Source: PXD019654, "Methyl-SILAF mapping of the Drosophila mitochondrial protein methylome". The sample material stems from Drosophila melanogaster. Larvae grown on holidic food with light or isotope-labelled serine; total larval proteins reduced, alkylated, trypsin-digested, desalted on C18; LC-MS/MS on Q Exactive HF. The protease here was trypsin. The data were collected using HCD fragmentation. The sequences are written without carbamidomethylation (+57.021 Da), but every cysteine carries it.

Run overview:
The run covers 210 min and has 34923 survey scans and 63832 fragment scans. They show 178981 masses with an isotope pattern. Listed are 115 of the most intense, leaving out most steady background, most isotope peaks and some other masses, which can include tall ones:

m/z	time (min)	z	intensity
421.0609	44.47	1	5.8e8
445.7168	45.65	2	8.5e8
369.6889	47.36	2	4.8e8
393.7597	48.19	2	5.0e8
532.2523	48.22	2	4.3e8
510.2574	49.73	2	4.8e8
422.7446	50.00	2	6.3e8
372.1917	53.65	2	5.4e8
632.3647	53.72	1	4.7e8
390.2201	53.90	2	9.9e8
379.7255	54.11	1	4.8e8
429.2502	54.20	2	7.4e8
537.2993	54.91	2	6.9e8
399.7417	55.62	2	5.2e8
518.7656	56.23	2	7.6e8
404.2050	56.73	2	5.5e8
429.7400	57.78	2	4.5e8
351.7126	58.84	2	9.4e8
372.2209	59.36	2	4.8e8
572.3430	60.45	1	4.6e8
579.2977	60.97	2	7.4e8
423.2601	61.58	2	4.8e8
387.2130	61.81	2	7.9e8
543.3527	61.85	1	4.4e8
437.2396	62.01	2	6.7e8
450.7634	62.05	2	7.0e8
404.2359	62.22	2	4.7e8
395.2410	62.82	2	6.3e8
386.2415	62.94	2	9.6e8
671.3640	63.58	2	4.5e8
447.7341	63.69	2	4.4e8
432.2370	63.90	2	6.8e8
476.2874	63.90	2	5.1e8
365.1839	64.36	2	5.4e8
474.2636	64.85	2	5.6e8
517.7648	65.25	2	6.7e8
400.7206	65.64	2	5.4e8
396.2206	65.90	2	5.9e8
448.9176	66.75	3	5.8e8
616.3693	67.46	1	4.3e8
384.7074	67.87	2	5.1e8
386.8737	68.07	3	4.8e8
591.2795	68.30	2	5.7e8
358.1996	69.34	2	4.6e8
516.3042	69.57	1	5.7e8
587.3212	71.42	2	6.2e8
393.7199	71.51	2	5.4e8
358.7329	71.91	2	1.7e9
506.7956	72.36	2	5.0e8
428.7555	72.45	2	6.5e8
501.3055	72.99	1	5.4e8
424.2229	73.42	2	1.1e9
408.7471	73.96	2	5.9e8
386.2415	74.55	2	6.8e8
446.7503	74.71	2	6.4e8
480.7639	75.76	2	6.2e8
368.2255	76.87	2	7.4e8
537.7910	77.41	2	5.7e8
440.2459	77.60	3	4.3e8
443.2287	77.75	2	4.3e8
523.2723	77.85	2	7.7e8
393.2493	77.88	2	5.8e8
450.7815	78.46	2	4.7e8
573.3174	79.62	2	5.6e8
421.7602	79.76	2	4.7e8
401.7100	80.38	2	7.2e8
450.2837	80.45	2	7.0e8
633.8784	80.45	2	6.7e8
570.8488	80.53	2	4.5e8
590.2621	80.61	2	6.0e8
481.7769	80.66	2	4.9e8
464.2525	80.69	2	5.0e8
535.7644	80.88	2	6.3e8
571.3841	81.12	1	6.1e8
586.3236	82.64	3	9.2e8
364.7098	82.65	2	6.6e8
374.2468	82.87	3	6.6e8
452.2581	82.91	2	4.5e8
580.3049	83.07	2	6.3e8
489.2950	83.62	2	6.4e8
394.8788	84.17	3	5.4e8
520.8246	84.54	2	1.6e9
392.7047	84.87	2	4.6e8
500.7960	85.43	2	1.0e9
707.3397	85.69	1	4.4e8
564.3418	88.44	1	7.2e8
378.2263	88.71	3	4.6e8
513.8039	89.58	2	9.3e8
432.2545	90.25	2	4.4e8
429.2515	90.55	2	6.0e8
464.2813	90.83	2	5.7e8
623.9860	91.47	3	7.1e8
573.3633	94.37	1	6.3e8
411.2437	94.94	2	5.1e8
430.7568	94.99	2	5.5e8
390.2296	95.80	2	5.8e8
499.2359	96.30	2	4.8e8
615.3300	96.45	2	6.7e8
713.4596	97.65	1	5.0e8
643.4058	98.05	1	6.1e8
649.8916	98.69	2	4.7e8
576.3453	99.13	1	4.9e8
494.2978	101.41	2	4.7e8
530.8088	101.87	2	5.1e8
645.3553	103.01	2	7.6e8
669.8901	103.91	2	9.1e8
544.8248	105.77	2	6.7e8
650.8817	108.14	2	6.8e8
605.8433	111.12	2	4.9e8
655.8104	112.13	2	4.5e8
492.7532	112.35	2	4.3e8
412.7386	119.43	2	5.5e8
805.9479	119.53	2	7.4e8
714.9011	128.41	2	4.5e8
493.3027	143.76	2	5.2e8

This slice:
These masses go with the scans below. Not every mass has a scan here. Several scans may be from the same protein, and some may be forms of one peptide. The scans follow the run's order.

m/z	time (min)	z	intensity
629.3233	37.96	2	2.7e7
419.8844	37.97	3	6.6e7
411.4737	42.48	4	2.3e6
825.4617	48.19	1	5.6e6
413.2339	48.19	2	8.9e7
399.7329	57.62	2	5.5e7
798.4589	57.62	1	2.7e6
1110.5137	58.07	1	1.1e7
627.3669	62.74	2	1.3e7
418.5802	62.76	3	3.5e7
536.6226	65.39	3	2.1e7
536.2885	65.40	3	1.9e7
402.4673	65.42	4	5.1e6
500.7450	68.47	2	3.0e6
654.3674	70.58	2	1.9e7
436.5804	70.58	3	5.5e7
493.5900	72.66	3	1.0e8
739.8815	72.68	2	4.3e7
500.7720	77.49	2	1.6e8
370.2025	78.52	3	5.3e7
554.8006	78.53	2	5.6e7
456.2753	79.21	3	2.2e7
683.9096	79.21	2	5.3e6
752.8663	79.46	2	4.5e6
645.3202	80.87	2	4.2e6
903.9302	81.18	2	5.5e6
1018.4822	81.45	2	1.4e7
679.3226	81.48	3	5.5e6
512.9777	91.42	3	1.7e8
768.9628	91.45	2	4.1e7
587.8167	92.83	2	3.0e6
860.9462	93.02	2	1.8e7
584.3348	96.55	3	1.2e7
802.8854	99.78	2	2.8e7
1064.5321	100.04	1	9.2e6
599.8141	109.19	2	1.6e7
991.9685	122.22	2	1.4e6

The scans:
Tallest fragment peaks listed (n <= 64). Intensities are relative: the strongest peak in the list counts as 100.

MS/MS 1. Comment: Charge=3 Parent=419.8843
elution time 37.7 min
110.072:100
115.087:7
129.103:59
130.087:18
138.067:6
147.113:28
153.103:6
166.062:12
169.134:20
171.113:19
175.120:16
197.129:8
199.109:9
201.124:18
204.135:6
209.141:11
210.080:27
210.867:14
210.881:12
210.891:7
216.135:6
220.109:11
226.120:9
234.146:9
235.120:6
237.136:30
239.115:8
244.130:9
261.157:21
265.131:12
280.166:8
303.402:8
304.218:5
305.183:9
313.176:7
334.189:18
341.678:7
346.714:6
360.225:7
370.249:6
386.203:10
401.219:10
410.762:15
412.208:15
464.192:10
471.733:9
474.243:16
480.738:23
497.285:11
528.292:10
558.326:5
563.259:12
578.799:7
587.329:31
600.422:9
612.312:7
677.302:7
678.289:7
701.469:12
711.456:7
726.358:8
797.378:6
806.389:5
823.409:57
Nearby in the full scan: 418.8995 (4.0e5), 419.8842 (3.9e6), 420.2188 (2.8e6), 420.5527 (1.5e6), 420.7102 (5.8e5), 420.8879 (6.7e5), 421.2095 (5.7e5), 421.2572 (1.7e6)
Peak identities:
m/z 110.072: imm. H
m/z 129.103: y1-H2O
m/z 130.087: y1-NH3
m/z 147.113: y1
m/z 171.113: a2
m/z 199.109: b2
m/z 244.130: y2-NH3
m/z 261.157: y2
m/z 280.166: b3-H2O
m/z 334.189: internal PVH
m/z 360.225: y3
m/z 386.203: y10³⁺
m/z 412.208: y7²⁺
m/z 464.192: internal HPND
m/z 471.733: y8-H2O²⁺
m/z 480.738: y8²⁺
m/z 497.285: y4
m/z 563.259: internal PNDHV
m/z 578.799: y10²⁺
m/z 612.312: y5
m/z 677.302: internal PNDHVN
m/z 726.358: y6
m/z 806.389: y7-NH3
m/z 823.409: y7
Best candidate: TPVHPNDHVNK 99%

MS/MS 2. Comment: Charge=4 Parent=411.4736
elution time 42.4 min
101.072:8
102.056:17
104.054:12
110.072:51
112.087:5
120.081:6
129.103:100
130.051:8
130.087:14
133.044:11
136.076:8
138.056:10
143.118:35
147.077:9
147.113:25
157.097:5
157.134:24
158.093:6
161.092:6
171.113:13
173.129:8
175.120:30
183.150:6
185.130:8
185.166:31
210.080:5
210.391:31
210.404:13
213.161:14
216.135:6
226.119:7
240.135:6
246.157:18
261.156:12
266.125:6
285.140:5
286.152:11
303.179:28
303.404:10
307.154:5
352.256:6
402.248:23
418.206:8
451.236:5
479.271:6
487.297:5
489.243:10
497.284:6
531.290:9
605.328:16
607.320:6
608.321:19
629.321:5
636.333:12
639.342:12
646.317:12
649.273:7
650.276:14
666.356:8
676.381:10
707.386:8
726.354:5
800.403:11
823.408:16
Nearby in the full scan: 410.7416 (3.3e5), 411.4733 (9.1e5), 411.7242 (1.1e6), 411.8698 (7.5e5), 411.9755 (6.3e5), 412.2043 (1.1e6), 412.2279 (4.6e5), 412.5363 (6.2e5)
Against scan 1, the neutral mass is about 385.23 Da heavier. The peaks in common include that scan's y1, y2, y4, y6 and y7.
Peak identities:
m/z 110.072: imm. H
m/z 129.103: y1-H2O
m/z 130.087: y1-NH3
m/z 143.118: a2
m/z 147.113: y1
m/z 171.113: b2
m/z 240.135: b3-H2O
m/z 261.156: y2
m/z 479.271: y4-H2O
m/z 497.284: y4
m/z 629.321: y11²⁺
m/z 726.354: y6
m/z 823.408: y7
Best candidate: LGSKTPVHPNDHVNK 99%

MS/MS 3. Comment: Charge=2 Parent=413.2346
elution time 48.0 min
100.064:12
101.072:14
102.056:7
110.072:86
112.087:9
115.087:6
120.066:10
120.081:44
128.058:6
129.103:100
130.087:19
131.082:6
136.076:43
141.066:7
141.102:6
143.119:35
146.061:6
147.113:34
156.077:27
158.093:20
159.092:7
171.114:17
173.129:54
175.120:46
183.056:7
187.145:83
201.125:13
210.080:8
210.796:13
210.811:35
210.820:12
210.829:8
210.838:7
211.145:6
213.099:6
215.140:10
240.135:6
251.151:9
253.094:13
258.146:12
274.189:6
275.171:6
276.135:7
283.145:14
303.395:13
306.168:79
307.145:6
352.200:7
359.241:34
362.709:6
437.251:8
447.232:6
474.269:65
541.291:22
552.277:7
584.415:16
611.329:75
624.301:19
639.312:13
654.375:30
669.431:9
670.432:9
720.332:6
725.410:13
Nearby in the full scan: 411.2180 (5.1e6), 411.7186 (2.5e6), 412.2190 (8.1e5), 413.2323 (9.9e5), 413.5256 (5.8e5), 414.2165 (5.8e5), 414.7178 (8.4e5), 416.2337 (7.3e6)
Peak identities:
m/z 110.072: imm. H
m/z 112.087: imm. R-NH3
m/z 158.093: y1-NH3
m/z 175.120: y1
m/z 187.145: a2
m/z 215.140: b2
m/z 306.168: y5²⁺
m/z 352.200: b3
m/z 359.241: y3
m/z 362.709: y6²⁺
m/z 474.269: y4
m/z 611.329: y5
Best candidate: TLHDALR 98%

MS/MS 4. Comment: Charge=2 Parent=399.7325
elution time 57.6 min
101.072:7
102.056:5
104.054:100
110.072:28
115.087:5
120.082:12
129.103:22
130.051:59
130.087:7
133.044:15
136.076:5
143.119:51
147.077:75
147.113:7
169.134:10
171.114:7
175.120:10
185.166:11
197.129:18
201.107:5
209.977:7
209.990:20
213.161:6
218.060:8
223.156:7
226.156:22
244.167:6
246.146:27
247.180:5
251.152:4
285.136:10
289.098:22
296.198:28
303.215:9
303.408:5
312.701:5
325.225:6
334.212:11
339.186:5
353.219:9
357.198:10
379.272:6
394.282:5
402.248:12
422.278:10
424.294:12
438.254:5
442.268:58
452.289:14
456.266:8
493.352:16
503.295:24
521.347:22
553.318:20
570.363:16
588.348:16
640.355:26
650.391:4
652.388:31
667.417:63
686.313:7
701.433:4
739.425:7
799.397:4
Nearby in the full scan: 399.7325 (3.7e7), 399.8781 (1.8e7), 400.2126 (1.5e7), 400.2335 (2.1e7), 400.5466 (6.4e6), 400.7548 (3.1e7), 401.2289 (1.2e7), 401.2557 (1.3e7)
Peak identities:
m/z 101.072: imm. Q
m/z 104.054: imm. M
m/z 130.051: y1-NH3
m/z 147.077: y1
m/z 169.134: internal PV-CO
m/z 197.129: internal PV
m/z 201.107: a2
m/z 226.156: internal PK
m/z 246.146: y2
m/z 296.198: internal PVV
m/z 325.225: internal KPV
m/z 334.212: y6²⁺
m/z 339.186: b3-H2O
m/z 357.198: b3
m/z 422.278: internal PKPV
m/z 424.294: internal KPVV
m/z 442.268: y4
m/z 521.347: internal PKPVV
m/z 553.318: b5
m/z 570.363: y5
m/z 650.391: y6-NH3
m/z 652.388: b6
m/z 667.417: y6
Best candidate: MPKPVVQ 95%

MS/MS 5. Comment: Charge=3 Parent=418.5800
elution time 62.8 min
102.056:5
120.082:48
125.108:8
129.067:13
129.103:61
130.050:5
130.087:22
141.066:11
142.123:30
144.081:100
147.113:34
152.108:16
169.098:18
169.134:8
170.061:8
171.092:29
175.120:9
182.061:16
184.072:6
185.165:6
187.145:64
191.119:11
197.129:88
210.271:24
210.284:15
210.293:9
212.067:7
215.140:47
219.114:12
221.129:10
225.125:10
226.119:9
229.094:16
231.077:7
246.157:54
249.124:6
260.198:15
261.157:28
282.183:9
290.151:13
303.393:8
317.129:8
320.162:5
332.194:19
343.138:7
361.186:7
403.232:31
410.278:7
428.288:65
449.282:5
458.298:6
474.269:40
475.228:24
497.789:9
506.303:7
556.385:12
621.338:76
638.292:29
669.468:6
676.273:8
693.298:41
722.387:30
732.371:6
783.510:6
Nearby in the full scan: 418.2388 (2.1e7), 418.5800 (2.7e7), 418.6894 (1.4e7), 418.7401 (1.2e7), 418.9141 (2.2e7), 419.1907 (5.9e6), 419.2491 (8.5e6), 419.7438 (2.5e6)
Peak identities:
m/z 102.056: a1
m/z 129.103: y1-H2O
m/z 130.087: y1-NH3
m/z 147.113: y1
m/z 215.140: a2
m/z 225.125: b2-H2O
m/z 260.198: y2
m/z 410.278: y4-H2O
m/z 428.288: y4
m/z 449.282: y8²⁺
m/z 497.789: y9-NH3²⁺
m/z 506.303: y9²⁺
m/z 556.385: y5
m/z 669.468: y6
m/z 783.510: y7
Best candidate: ELNNNLKPAIK 99%

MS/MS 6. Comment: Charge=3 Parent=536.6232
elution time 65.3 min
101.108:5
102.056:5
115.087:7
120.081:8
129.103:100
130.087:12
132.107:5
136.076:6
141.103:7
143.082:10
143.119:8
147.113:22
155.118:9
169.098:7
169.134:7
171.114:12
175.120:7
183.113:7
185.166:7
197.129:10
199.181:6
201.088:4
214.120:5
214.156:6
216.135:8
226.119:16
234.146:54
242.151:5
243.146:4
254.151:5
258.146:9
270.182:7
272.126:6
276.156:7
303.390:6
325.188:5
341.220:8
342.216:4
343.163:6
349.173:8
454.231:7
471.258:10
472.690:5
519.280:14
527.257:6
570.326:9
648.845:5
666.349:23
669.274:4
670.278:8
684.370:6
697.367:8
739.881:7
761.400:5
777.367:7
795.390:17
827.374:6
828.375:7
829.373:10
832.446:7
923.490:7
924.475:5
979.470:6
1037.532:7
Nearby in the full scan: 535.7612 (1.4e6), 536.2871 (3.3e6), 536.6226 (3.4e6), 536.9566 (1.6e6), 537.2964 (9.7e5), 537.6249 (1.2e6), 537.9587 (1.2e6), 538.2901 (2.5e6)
Peak identities:
m/z 101.108: a1
m/z 102.056: imm. E
m/z 115.087: internal AA-CO
m/z 120.081: imm. F
m/z 129.103: y1-H2O
m/z 130.087: y1-NH3
m/z 143.082: internal AA
m/z 143.119: internal GL-CO
m/z 147.113: y1
m/z 171.114: internal GL
m/z 183.113: b2-NH3
m/z 201.088: internal AE
m/z 214.120: internal VN
m/z 216.135: y2-H2O
m/z 234.146: y2
m/z 243.146: internal NK
m/z 254.151: b3-NH3
m/z 258.146: internal KE
m/z 272.126: internal AAE
m/z 325.188: b4-NH3
m/z 342.216: b4
m/z 343.163: internal EVN
m/z 349.173: y3
m/z 454.231: b5-NH3
m/z 471.258: b5
m/z 519.280: y5
m/z 570.326: b6
m/z 666.349: y6
m/z 684.370: b7
m/z 739.881: y14²⁺
m/z 795.390: y7
m/z 923.490: y8
m/z 924.475: b9-NH3
m/z 1037.532: y9
Best candidate: KAAAEVNKEFGLDSK at M+1 99%

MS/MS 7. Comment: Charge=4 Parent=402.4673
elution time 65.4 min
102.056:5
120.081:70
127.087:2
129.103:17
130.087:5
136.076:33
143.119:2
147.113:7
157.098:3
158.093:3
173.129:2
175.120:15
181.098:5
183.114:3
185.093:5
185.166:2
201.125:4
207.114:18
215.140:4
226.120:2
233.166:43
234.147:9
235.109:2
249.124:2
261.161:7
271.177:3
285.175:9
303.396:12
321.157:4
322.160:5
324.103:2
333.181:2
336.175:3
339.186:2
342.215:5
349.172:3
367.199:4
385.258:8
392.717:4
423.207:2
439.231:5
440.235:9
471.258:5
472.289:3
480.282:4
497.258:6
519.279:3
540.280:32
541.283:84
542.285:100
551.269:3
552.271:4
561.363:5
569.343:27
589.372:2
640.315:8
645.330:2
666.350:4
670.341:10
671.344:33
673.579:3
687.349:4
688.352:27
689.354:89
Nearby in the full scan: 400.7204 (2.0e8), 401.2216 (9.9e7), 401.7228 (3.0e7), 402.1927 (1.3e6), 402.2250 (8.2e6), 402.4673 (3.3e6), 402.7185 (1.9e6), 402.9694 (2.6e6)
Peak identities:
m/z 102.056: imm. E
m/z 120.081: imm. F
m/z 127.087: b3-H2O²⁺
m/z 129.103: y1-H2O
m/z 130.087: y1-NH3
m/z 147.113: y1
m/z 183.114: b2-NH3
m/z 234.147: y2
m/z 271.177: b3
m/z 342.215: b4
m/z 349.172: y3
m/z 471.258: b5
m/z 519.279: y5
m/z 666.350: y6
Best candidate: KAAAEVNKEFGLDSK 99%

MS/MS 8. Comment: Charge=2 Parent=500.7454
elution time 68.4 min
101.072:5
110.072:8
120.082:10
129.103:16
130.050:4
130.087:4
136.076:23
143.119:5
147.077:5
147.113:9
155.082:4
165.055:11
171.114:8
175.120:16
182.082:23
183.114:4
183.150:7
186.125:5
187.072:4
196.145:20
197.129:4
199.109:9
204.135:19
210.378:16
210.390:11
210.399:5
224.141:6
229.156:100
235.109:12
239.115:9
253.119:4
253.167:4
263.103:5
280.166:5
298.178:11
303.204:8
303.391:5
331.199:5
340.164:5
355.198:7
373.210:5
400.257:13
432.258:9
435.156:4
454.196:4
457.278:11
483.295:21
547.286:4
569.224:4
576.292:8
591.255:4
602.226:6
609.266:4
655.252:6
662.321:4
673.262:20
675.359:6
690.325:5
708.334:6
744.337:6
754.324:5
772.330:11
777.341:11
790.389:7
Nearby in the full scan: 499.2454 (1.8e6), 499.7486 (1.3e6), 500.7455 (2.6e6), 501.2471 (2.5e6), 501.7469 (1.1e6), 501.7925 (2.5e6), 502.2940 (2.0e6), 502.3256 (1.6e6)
Peak identities:
m/z 110.072: imm. H
m/z 229.156: y2
m/z 239.115: b2
m/z 340.164: b3
m/z 435.156: internal TM(ox)DA
m/z 602.226: b5
m/z 609.266: b6-CH4SO
m/z 655.252: b6-H2O
m/z 673.262: b6
m/z 708.334: b7-CH4SO
m/z 744.337: a7
m/z 754.324: b7-H2O
m/z 772.330: b7
Best candidate: THTM(ox)DAVPL 99%

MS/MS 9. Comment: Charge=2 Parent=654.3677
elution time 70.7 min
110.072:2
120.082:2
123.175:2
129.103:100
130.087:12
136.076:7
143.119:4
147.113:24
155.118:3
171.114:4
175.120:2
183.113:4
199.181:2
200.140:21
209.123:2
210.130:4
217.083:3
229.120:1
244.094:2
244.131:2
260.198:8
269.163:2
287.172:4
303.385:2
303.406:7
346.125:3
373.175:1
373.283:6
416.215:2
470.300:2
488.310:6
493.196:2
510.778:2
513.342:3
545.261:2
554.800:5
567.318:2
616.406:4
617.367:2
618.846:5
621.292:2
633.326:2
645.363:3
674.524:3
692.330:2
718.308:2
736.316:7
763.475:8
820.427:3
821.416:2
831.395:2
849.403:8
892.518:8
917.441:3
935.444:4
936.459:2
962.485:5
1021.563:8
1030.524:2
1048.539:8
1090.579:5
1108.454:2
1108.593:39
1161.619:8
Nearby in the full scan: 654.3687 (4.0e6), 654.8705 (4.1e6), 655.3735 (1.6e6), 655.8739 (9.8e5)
Peak identities:
m/z 120.082: imm. F
m/z 129.103: y1-H2O
m/z 130.087: y1-NH3
m/z 147.113: y1
m/z 183.113: b2-NH3
m/z 200.140: b2
m/z 217.083: internal SE
m/z 229.120: internal DI
m/z 244.131: internal KD
m/z 260.198: y2
m/z 269.163: b3-H2O
m/z 287.172: b3
m/z 346.125: internal SEE
m/z 373.283: y3
m/z 416.215: b4
m/z 470.300: y4-H2O
m/z 488.310: y4
m/z 493.196: internal SEEF
m/z 545.261: b5
m/z 554.800: y9²⁺
m/z 616.406: y5
m/z 618.846: y10²⁺
m/z 645.363: precursor-H2O²⁺
m/z 692.330: b6
m/z 763.475: y6
m/z 820.427: b7
m/z 892.518: y7
m/z 917.441: b8-H2O
m/z 935.444: b8
m/z 1021.563: y8
m/z 1030.524: b9-H2O
m/z 1048.539: b9
m/z 1090.579: y9-H2O
m/z 1108.593: y9
m/z 1161.619: b10
Best candidate: AKSEEFKDIIK 99%

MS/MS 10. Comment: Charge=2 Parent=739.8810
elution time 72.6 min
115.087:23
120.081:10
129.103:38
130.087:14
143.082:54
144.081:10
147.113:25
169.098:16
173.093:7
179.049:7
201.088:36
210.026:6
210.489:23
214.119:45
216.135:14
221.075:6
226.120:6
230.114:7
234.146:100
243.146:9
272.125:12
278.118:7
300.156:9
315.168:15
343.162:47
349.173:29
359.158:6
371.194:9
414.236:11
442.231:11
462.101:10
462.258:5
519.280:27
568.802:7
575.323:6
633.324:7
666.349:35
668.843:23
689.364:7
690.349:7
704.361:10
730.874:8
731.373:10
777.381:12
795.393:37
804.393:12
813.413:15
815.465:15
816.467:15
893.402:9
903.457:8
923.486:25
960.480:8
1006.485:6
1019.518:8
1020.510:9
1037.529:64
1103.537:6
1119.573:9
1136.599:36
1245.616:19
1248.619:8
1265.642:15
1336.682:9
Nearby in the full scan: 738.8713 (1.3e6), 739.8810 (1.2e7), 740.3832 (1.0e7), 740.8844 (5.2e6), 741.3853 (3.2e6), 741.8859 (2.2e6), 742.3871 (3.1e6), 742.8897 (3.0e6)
Compared with scan 7, the neutral mass is about 128.09 Da lighter. The peaks in common include that scan's y1, y2, y3, y5 and y6. Moved by the same mass: that scan's b3 to 143.082 (b2 here), b4 to 214.119 (b3 here), b5 to 343.162 (b4 here).
Peak identities:
m/z 115.087: a2
m/z 120.081: imm. F
m/z 129.103: y1-H2O
m/z 130.087: y1-NH3
m/z 143.082: b2
m/z 147.113: y1
m/z 173.093: internal AE-CO
m/z 201.088: internal AE
m/z 214.119: b3
m/z 216.135: y2-H2O
m/z 234.146: y2
m/z 243.146: internal NK
m/z 272.125: internal AAE
m/z 300.156: internal AEV
m/z 315.168: a4
m/z 343.162: b4
m/z 349.173: y3
m/z 371.194: internal AAEV
m/z 414.236: a5
m/z 442.231: b5
m/z 462.258: y4
m/z 519.280: y5
m/z 568.802: y10²⁺
m/z 633.324: y11²⁺
m/z 666.349: y6
m/z 668.843: y12²⁺
m/z 704.361: y13²⁺
m/z 730.874: precursor-H2O²⁺
m/z 731.373: precursor-NH3²⁺
m/z 777.381: y7-H2O
m/z 795.393: y7
m/z 813.413: b8
m/z 923.486: y8
m/z 960.480: b9
m/z 1019.518: y9-H2O
m/z 1020.510: y9-NH3
m/z 1037.529: y9
m/z 1119.573: y10-NH3
m/z 1136.599: y10
m/z 1245.616: b12
m/z 1248.619: y11-NH3
m/z 1265.642: y11
m/z 1336.682: y12
Best candidate: AAAEVNKEFGLDSK 99%

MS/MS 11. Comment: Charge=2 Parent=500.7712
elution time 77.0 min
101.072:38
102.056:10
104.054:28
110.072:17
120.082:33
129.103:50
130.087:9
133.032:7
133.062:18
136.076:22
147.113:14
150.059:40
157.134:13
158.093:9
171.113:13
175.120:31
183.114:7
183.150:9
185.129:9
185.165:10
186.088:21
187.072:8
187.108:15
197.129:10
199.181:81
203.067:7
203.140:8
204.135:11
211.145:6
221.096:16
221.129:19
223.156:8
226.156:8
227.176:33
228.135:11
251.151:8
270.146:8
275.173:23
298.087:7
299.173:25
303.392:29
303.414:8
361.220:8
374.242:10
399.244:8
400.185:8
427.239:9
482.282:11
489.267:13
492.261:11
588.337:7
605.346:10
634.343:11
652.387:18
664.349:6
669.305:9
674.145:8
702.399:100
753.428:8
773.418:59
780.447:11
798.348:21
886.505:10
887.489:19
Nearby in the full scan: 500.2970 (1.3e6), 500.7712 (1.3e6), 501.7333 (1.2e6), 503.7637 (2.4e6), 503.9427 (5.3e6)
Peak identities:
m/z 101.072: imm. Q
m/z 104.054: imm. M
m/z 150.059: y1
m/z 221.096: y2
m/z 492.261: precursor-NH3²⁺
m/z 652.387: b6
m/z 780.447: b7
Best candidate: MPKPVVQAM 45%

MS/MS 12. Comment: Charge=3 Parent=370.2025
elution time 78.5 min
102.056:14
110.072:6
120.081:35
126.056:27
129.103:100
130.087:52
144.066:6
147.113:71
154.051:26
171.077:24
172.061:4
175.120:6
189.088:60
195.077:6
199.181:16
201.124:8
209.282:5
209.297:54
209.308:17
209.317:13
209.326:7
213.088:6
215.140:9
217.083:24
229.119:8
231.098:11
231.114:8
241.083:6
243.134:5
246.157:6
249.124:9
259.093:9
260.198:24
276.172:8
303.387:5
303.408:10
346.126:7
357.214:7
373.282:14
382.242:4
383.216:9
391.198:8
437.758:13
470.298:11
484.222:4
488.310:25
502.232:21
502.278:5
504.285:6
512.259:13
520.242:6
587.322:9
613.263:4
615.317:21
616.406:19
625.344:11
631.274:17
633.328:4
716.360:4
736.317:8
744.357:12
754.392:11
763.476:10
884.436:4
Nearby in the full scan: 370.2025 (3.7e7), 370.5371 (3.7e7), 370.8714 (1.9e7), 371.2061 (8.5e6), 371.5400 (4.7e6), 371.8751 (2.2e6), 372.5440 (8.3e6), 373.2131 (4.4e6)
Against scan 9, this peptide measures about 199.14 Da lighter. Shared peaks include scan 9's y1, y2, y3, y4, y5 and y6. Moved by the same mass: that scan's b4 to 217.083 (b2 here), b5 to 346.126 (b3 here), b8 to 736.317 (b6 here).
Peak identities:
m/z 102.056: imm. E
m/z 120.081: imm. F
m/z 129.103: y1-H2O
m/z 130.087: y1-NH3
m/z 147.113: y1
m/z 189.088: a2
m/z 217.083: b2
m/z 260.198: y2
m/z 346.126: b3
m/z 357.214: internal KDI
m/z 373.282: y3
m/z 382.242: y6²⁺
m/z 391.198: internal FKD
m/z 437.758: y7-H2O²⁺
m/z 470.298: y4-H2O
m/z 488.310: y4
m/z 502.278: y8-H2O²⁺
m/z 504.285: internal FKDI
m/z 520.242: internal EFKD
m/z 616.406: y5
m/z 736.317: b6
m/z 763.476: y6
Best candidate: SEEFKDIIK 99%

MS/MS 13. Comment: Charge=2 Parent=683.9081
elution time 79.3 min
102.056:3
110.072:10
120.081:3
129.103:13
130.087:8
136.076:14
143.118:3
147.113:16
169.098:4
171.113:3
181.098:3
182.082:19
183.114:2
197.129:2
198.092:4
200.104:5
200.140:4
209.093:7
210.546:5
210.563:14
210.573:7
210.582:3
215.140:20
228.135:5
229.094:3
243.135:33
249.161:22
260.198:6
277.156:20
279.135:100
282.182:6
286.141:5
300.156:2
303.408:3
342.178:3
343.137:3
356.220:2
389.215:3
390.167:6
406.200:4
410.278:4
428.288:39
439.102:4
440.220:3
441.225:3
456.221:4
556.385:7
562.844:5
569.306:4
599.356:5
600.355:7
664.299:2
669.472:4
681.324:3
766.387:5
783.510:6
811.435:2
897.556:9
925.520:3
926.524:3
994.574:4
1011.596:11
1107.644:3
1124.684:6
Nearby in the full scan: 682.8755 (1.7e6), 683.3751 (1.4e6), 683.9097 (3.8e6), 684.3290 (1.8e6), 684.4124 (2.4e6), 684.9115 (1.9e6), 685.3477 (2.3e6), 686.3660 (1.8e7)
Compared with scan 5, the neutral mass is about 113.08 Da heavier. Shared peaks include scan 5's y1, y2, y4, y5, y6 and y7. Moved by the same mass, divided by the ion's charge: that scan's y9²⁺ to 562.844 (y10²⁺ here).
Peak identities:
m/z 102.056: imm. E
m/z 129.103: y1-H2O
m/z 130.087: y1-NH3
m/z 147.113: y1
m/z 215.140: a2
m/z 243.135: b2
m/z 260.198: y2
m/z 282.182: internal PAI
m/z 342.178: internal LNN
m/z 343.137: internal NNN
m/z 356.220: b3
m/z 410.278: y4-H2O
m/z 428.288: y4
m/z 456.221: internal LNNN
m/z 556.385: y5
m/z 562.844: y10²⁺
m/z 669.472: y6
m/z 681.324: b6-NH3
m/z 783.510: y7
m/z 811.435: b7
m/z 897.556: y8
m/z 994.574: y9-NH3
m/z 1011.596: y9
m/z 1124.684: y10
Best candidate: LELNNNLKPAIK 99%

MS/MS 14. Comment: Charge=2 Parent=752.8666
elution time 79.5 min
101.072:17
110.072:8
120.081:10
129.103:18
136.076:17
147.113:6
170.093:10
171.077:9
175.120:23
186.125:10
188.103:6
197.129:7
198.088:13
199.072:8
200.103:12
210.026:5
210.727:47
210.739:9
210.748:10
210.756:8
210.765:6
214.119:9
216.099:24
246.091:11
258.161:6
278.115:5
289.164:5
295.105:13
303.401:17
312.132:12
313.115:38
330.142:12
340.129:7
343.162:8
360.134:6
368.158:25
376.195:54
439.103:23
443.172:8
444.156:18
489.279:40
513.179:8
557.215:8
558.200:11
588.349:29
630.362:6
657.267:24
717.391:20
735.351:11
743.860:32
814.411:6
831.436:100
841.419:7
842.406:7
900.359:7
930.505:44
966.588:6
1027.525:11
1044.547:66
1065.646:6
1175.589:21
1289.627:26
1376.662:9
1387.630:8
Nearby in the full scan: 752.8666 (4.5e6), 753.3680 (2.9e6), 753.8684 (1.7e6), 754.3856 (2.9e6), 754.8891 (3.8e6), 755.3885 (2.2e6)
Peak identities:
m/z 101.072: a1
m/z 175.120: y1
m/z 186.125: internal NV-CO
m/z 188.103: a2
m/z 198.088: b2-H2O
m/z 199.072: b2-NH3
m/z 214.119: internal NV
m/z 216.099: b2
m/z 246.091: internal NM
m/z 289.164: y2
m/z 312.132: b3-H2O
m/z 313.115: b3-NH3
m/z 330.142: b3
m/z 343.162: internal VNE
m/z 360.134: internal NMN
m/z 376.195: y3
m/z 443.172: b4-H2O
m/z 444.156: b4-NH3
m/z 489.279: y4
m/z 557.215: b5-H2O
m/z 558.200: b5-NH3
m/z 588.349: y5
m/z 657.267: b6-NH3
m/z 717.391: y6
m/z 743.860: precursor-H2O²⁺
m/z 814.411: y7-NH3
m/z 831.436: y7
m/z 900.359: b8-NH3
m/z 930.505: y8
m/z 1027.525: y9-NH3
m/z 1044.547: y9
m/z 1175.589: y10
m/z 1289.627: y11
m/z 1376.662: y12
Best candidate: QSNMNVNEVISNR 99%

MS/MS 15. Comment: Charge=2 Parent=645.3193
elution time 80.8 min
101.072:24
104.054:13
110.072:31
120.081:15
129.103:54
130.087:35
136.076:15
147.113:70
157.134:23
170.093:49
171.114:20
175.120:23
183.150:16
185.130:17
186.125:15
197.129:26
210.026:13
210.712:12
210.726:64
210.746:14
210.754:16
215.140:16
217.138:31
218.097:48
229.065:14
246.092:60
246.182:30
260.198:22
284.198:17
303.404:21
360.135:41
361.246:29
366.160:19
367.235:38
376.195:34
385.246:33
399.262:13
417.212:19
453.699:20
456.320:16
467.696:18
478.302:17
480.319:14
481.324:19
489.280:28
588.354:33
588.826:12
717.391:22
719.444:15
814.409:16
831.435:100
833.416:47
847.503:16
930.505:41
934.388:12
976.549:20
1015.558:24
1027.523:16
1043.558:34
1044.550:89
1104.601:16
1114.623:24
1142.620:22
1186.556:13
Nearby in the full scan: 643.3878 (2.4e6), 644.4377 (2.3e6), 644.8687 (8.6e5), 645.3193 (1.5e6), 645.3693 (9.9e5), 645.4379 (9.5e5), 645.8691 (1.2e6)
Against scan 14, the neutral mass is about 215.09 Da lighter. Recurring here: that scan's y1, y3, y4, y5, y6, y7, y8 and y9.
Peak identities:
m/z 104.054: imm. M
m/z 175.120: y1
m/z 218.097: a2
m/z 229.065: b2-NH3
m/z 246.092: b2
m/z 360.135: b3
m/z 376.195: y3
m/z 489.280: y4
m/z 588.354: y5
m/z 717.391: y6
m/z 814.409: y7-NH3
m/z 831.435: y7
m/z 930.505: y8
m/z 1027.523: y9-NH3
m/z 1044.550: y9
Best candidate: NMNVNEVISNR 99%

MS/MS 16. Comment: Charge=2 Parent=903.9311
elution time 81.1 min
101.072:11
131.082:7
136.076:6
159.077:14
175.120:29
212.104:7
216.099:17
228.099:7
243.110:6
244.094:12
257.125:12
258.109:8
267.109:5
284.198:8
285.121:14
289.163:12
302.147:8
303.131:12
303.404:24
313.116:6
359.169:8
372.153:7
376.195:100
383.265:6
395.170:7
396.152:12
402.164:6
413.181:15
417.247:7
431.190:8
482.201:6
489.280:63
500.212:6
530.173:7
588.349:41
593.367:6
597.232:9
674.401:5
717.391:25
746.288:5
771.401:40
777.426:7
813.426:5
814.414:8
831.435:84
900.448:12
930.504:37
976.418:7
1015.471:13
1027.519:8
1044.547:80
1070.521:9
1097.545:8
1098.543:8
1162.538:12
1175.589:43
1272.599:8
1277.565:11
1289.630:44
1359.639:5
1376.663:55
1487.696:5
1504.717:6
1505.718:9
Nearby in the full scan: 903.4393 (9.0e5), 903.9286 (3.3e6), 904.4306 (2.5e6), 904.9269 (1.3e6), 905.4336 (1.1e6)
Against scan 14, this peptide measures about 302.13 Da heavier. Recurring here: scan 14's y5, y6, y7, y8, y9, y10, y11 and y12.
Peak identities:
m/z 101.072: imm. Q
m/z 131.082: internal GT-CO
m/z 159.077: internal GT
m/z 175.120: y1
m/z 216.099: internal QS
m/z 244.094: internal NE
m/z 285.121: b4-H2O
m/z 289.163: y2
m/z 303.131: b4
m/z 359.169: y3-NH3
m/z 376.195: y3
m/z 413.181: b5-H2O
m/z 431.190: b5
m/z 489.280: y4
m/z 500.212: b6-H2O
m/z 588.349: y5
m/z 717.391: y6
m/z 813.426: y7-H2O
m/z 814.414: y7-NH3
m/z 831.435: y7
m/z 930.504: y8
m/z 976.418: b10
m/z 1027.519: y9-NH3
m/z 1044.547: y9
m/z 1175.589: y10
m/z 1272.599: y11-NH3
m/z 1289.630: y11
m/z 1359.639: y12-NH3
m/z 1376.663: y12
m/z 1487.696: y13-NH3
m/z 1504.717: y13
m/z 1505.718: y13+i
Best candidate: GSGTQSNMNVNEVISNR 99%

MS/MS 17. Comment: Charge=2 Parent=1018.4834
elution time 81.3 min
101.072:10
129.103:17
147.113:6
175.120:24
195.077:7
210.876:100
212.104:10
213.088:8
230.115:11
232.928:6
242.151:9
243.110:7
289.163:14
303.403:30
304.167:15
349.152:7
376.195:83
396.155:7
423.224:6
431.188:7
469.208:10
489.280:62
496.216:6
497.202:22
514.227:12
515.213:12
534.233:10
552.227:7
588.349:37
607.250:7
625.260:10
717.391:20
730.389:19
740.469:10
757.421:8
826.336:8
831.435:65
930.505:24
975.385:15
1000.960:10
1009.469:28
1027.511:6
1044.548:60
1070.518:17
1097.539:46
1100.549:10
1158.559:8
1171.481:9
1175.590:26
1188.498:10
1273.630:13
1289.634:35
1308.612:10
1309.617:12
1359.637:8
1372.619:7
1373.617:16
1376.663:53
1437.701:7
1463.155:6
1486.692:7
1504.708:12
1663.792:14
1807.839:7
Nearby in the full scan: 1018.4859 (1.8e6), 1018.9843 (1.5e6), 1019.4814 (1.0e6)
Relative to scan 16, the neutral mass is about 229.10 Da heavier. Recurring here: that scan's y5, y6, y7, y8, y9, y10, y11 and y12.
Peak identities:
m/z 101.072: a1
m/z 175.120: y1
m/z 212.104: b2-H2O
m/z 213.088: b2-NH3
m/z 230.115: b2
m/z 289.163: y2
m/z 376.195: y3
m/z 431.188: b5
m/z 489.280: y4
m/z 514.227: b6-H2O
m/z 515.213: b6-NH3
m/z 588.349: y5
m/z 717.391: y6
m/z 831.435: y7
m/z 930.505: y8
m/z 975.385: b10-NH3
m/z 1009.469: precursor-H2O²⁺
m/z 1044.548: y9
m/z 1158.559: y10-NH3
m/z 1175.590: y10
m/z 1188.498: b12-NH3
m/z 1289.634: y11
m/z 1359.637: y12-NH3
m/z 1376.663: y12
Best candidate: QTGSGTQSNMNVNEVISNR 99%

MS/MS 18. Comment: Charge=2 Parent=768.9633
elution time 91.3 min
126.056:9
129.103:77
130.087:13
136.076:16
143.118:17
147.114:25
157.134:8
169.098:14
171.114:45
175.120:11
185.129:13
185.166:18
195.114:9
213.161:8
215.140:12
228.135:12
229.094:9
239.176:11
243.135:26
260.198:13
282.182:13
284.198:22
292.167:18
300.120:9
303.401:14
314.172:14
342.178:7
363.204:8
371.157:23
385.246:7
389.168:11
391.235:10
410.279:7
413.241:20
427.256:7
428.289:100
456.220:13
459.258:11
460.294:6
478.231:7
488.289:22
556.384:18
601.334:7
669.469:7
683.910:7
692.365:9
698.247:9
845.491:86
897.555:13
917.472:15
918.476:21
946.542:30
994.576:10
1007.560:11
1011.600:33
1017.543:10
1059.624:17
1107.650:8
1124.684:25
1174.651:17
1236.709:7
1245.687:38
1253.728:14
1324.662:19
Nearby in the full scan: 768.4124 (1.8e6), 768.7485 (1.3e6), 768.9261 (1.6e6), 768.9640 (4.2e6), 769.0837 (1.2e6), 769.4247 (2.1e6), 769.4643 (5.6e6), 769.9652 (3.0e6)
Against scan 13, the neutral mass is about 170.11 Da heavier. Recurring here: that scan's y1, y2, y4, y5, y6, y8, y9 and y10. Shifted by that mass: that scan's b2 to 413.241 (b4 here).
Peak identities:
m/z 129.103: y1-H2O
m/z 130.087: y1-NH3
m/z 143.118: a2
m/z 147.114: y1
m/z 171.114: b2
m/z 260.198: y2
m/z 282.182: internal PAI
m/z 284.198: b3
m/z 314.172: internal ALE
m/z 342.178: internal LNN
m/z 385.246: a4
m/z 410.279: y4-H2O
m/z 413.241: b4
m/z 427.256: internal ALEL
m/z 428.289: y4
m/z 456.220: internal LNNN
m/z 556.384: y5
m/z 669.469: y6
m/z 683.910: y12²⁺
m/z 897.555: y8
m/z 994.576: y9-NH3
m/z 1011.600: y9
m/z 1107.650: y10-NH3
m/z 1124.684: y10
m/z 1236.709: y11-NH3
m/z 1253.728: y11
Best candidate: VALELNNNLKPAIK 99%

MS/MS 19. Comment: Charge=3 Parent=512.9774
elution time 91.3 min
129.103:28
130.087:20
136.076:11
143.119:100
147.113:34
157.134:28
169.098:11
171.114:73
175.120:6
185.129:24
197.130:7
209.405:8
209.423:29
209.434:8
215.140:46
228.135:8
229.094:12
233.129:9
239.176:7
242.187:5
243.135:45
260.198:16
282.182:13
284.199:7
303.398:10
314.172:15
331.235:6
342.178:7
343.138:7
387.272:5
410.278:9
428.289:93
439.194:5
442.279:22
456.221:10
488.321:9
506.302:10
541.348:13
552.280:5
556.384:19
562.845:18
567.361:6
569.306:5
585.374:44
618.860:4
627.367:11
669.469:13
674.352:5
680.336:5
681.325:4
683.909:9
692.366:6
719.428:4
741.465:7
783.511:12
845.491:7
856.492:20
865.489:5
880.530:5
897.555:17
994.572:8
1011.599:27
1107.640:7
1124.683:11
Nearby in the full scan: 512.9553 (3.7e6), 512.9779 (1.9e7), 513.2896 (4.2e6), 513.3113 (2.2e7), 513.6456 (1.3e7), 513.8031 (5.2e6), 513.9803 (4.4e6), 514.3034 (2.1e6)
The same neutral mass as scan 18, in a different charge state and at about the same time. Shared peaks include that scan's y2, y4, y5, y6, y8, y9, y10 and y12²⁺.
Peak identities:
m/z 129.103: y1-H2O
m/z 130.087: y1-NH3
m/z 143.119: a2
m/z 147.113: y1
m/z 157.134: internal AL-CO
m/z 169.098: internal PA
m/z 171.114: b2
m/z 185.129: internal AL
m/z 215.140: internal LE-CO
m/z 228.135: internal LN
m/z 229.094: internal NN
m/z 242.187: y2-H2O
m/z 243.135: internal LE
m/z 260.198: y2
m/z 282.182: internal PAI
m/z 284.199: b3
m/z 314.172: internal ALE
m/z 331.235: y3
m/z 342.178: internal LNN
m/z 343.138: internal NNN
m/z 410.278: y4-H2O
m/z 428.289: y4
m/z 456.221: internal LNNN
m/z 506.302: y9²⁺
m/z 556.384: y5
m/z 562.845: y10²⁺
m/z 627.367: y11²⁺
m/z 669.469: y6
m/z 683.909: y12²⁺
m/z 719.428: y13²⁺
m/z 783.511: y7
m/z 880.530: y8-NH3
m/z 897.555: y8
m/z 994.572: y9-NH3
m/z 1011.599: y9
m/z 1124.683: y10
Best candidate: VALELNNNLKPAIK 99%

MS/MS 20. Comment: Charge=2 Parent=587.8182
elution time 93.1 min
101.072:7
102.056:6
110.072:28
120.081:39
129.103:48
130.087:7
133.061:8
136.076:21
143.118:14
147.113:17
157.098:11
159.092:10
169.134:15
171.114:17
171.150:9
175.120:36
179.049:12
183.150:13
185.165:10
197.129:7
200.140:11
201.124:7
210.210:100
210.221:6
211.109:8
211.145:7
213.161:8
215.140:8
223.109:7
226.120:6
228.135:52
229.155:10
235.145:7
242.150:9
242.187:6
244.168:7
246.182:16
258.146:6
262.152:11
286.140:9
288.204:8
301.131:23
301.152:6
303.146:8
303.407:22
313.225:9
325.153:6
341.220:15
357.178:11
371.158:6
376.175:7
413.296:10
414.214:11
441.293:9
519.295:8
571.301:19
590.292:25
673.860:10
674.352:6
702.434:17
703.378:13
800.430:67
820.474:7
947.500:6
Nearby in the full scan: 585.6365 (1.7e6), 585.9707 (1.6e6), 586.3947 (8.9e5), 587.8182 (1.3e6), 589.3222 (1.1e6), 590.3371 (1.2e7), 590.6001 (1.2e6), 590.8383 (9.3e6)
Peak identities:
m/z 102.056: imm. E
m/z 120.081: imm. F
m/z 175.120: y1
m/z 200.140: a2
m/z 211.109: b2-NH3
m/z 228.135: b2
m/z 590.292: y6
m/z 703.378: y7
m/z 800.430: y8
m/z 947.500: y9
Best candidate: INFPIGGATER 99%

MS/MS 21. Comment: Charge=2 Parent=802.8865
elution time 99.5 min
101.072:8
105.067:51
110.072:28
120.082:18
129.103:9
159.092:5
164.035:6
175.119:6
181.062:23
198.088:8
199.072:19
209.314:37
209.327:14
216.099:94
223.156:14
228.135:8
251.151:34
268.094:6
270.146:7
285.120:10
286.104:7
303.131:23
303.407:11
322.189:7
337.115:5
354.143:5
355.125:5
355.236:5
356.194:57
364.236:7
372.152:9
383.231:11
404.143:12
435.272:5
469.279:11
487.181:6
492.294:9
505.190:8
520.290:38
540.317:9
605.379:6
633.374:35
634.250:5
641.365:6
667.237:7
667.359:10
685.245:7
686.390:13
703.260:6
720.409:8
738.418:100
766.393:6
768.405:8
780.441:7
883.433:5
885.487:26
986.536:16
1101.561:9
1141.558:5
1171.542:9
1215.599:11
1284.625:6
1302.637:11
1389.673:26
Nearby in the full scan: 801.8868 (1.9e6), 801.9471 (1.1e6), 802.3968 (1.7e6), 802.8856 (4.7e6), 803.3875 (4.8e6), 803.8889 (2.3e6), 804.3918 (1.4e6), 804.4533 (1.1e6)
Peak identities:
m/z 101.072: imm. Q
m/z 110.072: imm. H
m/z 120.082: imm. F
m/z 198.088: b2-H2O
m/z 199.072: b2-NH3
m/z 216.099: b2
m/z 223.156: internal IH-CO
m/z 251.151: internal IH
m/z 270.146: internal PTA
m/z 285.120: b3-H2O
m/z 286.104: b3-NH3
m/z 303.131: b3
m/z 322.189: internal AIH
m/z 356.194: y3
m/z 364.236: internal IHI
m/z 372.152: b4-H2O
m/z 383.231: internal PTAI
m/z 404.143: internal SSND
m/z 435.272: internal AIHI
m/z 469.279: y4
m/z 487.181: b5-NH3
m/z 520.290: internal PTAIH
m/z 540.317: y5
m/z 633.374: internal PTAIHI
m/z 641.365: y6
m/z 703.260: b7-NH3
m/z 720.409: y7-H2O
m/z 738.418: y7
m/z 885.487: y8
m/z 986.536: y9
m/z 1101.561: y10
m/z 1215.599: y11
m/z 1284.625: y12-H2O
m/z 1302.637: y12
m/z 1389.673: y13
Best candidate: SQSSNDTFPTAIHIS 99%

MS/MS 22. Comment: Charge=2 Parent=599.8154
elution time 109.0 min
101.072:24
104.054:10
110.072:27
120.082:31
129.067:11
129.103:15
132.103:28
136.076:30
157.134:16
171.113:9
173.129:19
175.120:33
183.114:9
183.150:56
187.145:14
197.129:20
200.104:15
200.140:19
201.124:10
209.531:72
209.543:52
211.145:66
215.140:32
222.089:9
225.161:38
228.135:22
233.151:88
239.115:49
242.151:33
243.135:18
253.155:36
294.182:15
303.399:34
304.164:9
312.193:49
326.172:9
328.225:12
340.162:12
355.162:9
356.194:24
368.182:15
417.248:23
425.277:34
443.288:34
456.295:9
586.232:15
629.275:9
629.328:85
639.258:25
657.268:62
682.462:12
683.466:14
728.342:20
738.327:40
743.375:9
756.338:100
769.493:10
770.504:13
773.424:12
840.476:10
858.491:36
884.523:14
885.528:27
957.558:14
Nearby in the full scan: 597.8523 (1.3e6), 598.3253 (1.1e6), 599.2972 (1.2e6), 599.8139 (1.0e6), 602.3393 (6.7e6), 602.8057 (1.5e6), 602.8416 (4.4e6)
Peak identities:
m/z 104.054: imm. M
m/z 110.072: imm. H
m/z 132.103: y1
m/z 215.140: y2-H2O
m/z 233.151: y2
m/z 239.115: b2
m/z 294.182: internal PLT-H2O
m/z 312.193: internal PLT
m/z 328.225: y3-H2O
m/z 340.162: b3
m/z 425.277: y4-H2O
m/z 443.288: y4
m/z 586.232: b5
m/z 629.275: a6
m/z 639.258: b6-H2O
m/z 657.268: b6
m/z 728.342: a7
m/z 738.327: b7-H2O
m/z 756.338: b7
Best candidate: THTMDAVPLTL 99%

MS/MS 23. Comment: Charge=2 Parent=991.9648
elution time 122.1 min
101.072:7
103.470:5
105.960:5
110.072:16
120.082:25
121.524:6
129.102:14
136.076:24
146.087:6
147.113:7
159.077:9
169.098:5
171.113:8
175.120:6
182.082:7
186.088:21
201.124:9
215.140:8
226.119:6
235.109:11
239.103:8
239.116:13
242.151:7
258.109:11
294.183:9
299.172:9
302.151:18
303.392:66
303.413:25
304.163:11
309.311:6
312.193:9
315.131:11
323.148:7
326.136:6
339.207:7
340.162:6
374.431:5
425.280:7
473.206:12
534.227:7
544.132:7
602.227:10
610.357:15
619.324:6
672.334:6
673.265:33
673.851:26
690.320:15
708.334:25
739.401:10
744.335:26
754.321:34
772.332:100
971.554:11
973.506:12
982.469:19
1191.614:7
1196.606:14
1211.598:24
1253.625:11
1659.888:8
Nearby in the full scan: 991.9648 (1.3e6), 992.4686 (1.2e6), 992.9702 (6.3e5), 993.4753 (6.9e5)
Compared with scan 8, the neutral mass is about 982.44 Da heavier. Shared peaks include scan 8's b2, b3, b5, b6 and b7. Moved by the same mass: that scan's y2 to 1211.598 (y11 here).
Peak identities:
m/z 101.072: imm. Q
m/z 110.072: imm. H
m/z 120.082: imm. F
m/z 136.076: imm. Y
m/z 171.113: internal AV
m/z 182.082: y1
m/z 186.088: internal GQ
m/z 215.140: internal LT
m/z 235.109: internal FS
m/z 239.103: y2
m/z 239.116: b2
m/z 258.109: internal QE
m/z 294.183: internal PLT-H2O
m/z 299.172: internal LGQ
m/z 312.193: internal PLT
m/z 315.131: internal GQE
m/z 326.136: y3
m/z 340.162: b3
m/z 425.280: internal PLTL
m/z 473.206: y4
m/z 602.227: b5
m/z 610.357: internal PLTLGQ
m/z 673.265: b6
m/z 708.334: b7-CH4SO
m/z 744.335: a7
m/z 754.321: b7-H2O
m/z 772.332: b7
m/z 982.469: b9
m/z 1196.606: b11
m/z 1211.598: y11
m/z 1253.625: b12
Best candidate: THTM(ox)DAVPLTLGQEFSGY 99%

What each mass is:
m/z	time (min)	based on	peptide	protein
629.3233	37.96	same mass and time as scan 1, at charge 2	TPVHPNDHVNK	Fum1
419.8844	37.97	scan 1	TPVHPNDHVNK	Fum1
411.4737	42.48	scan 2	LGSKTPVHPNDHVNK	Fum1
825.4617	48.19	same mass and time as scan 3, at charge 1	TLHDALR	Fum1
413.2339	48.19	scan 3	TLHDALR	Fum1
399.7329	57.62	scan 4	MPKPVVQ	Fum1
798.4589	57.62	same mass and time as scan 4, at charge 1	MPKPVVQ	Fum1
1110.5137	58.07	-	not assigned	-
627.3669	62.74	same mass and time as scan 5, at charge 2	ELNNNLKPAIK	Fum1
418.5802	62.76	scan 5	ELNNNLKPAIK	Fum1
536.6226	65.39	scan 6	KAAAEVNKEFGLDSK at M+1	Fum1
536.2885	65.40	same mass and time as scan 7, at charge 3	KAAAEVNKEFGLDSK	Fum1
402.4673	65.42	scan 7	KAAAEVNKEFGLDSK	Fum1
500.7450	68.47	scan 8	THTM(ox)DAVPL	Fum1
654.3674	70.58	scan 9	AKSEEFKDIIK	Fum1
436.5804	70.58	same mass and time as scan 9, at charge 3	AKSEEFKDIIK	Fum1
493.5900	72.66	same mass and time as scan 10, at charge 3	AAAEVNKEFGLDSK	Fum1
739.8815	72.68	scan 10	AAAEVNKEFGLDSK	Fum1
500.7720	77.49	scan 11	MPKPVVQAM (only a guess)	Fum1, if the peptide is right
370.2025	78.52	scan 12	SEEFKDIIK	Fum1
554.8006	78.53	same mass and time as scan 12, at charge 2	SEEFKDIIK	Fum1
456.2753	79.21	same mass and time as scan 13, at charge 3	LELNNNLKPAIK	Fum1
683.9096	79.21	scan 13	LELNNNLKPAIK	Fum1
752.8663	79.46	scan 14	QSNMNVNEVISNR	Fum1
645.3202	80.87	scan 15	NMNVNEVISNR	Fum1
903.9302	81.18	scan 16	GSGTQSNMNVNEVISNR	Fum1
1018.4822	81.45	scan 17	QTGSGTQSNMNVNEVISNR	Fum1
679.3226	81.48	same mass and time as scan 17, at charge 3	QTGSGTQSNMNVNEVISNR	Fum1
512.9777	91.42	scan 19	VALELNNNLKPAIK	Fum1
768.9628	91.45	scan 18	VALELNNNLKPAIK	Fum1
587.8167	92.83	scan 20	INFPIGGATER	Fum1
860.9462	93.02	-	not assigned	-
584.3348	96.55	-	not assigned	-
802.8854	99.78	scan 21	SQSSNDTFPTAIHIS	Fum1
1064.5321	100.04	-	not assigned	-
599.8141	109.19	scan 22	THTMDAVPLTL	Fum1
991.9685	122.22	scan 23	THTM(ox)DAVPLTLGQEFSGY	Fum1

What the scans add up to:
- Scans 1, 2, 3, 4, 5, 6, 7, 8, 9, 10, 12, 13, 14, 15, 16, 17, 18, 19, 20, 21, 22 and 23: 20 peptides of fumarate hydratase (Fum1, Q8SXM1). These scans cover residues 61-78, 85-99, 127-145, 154-215 and 219-236 of its 495 residues. Scan 11 may belong here too.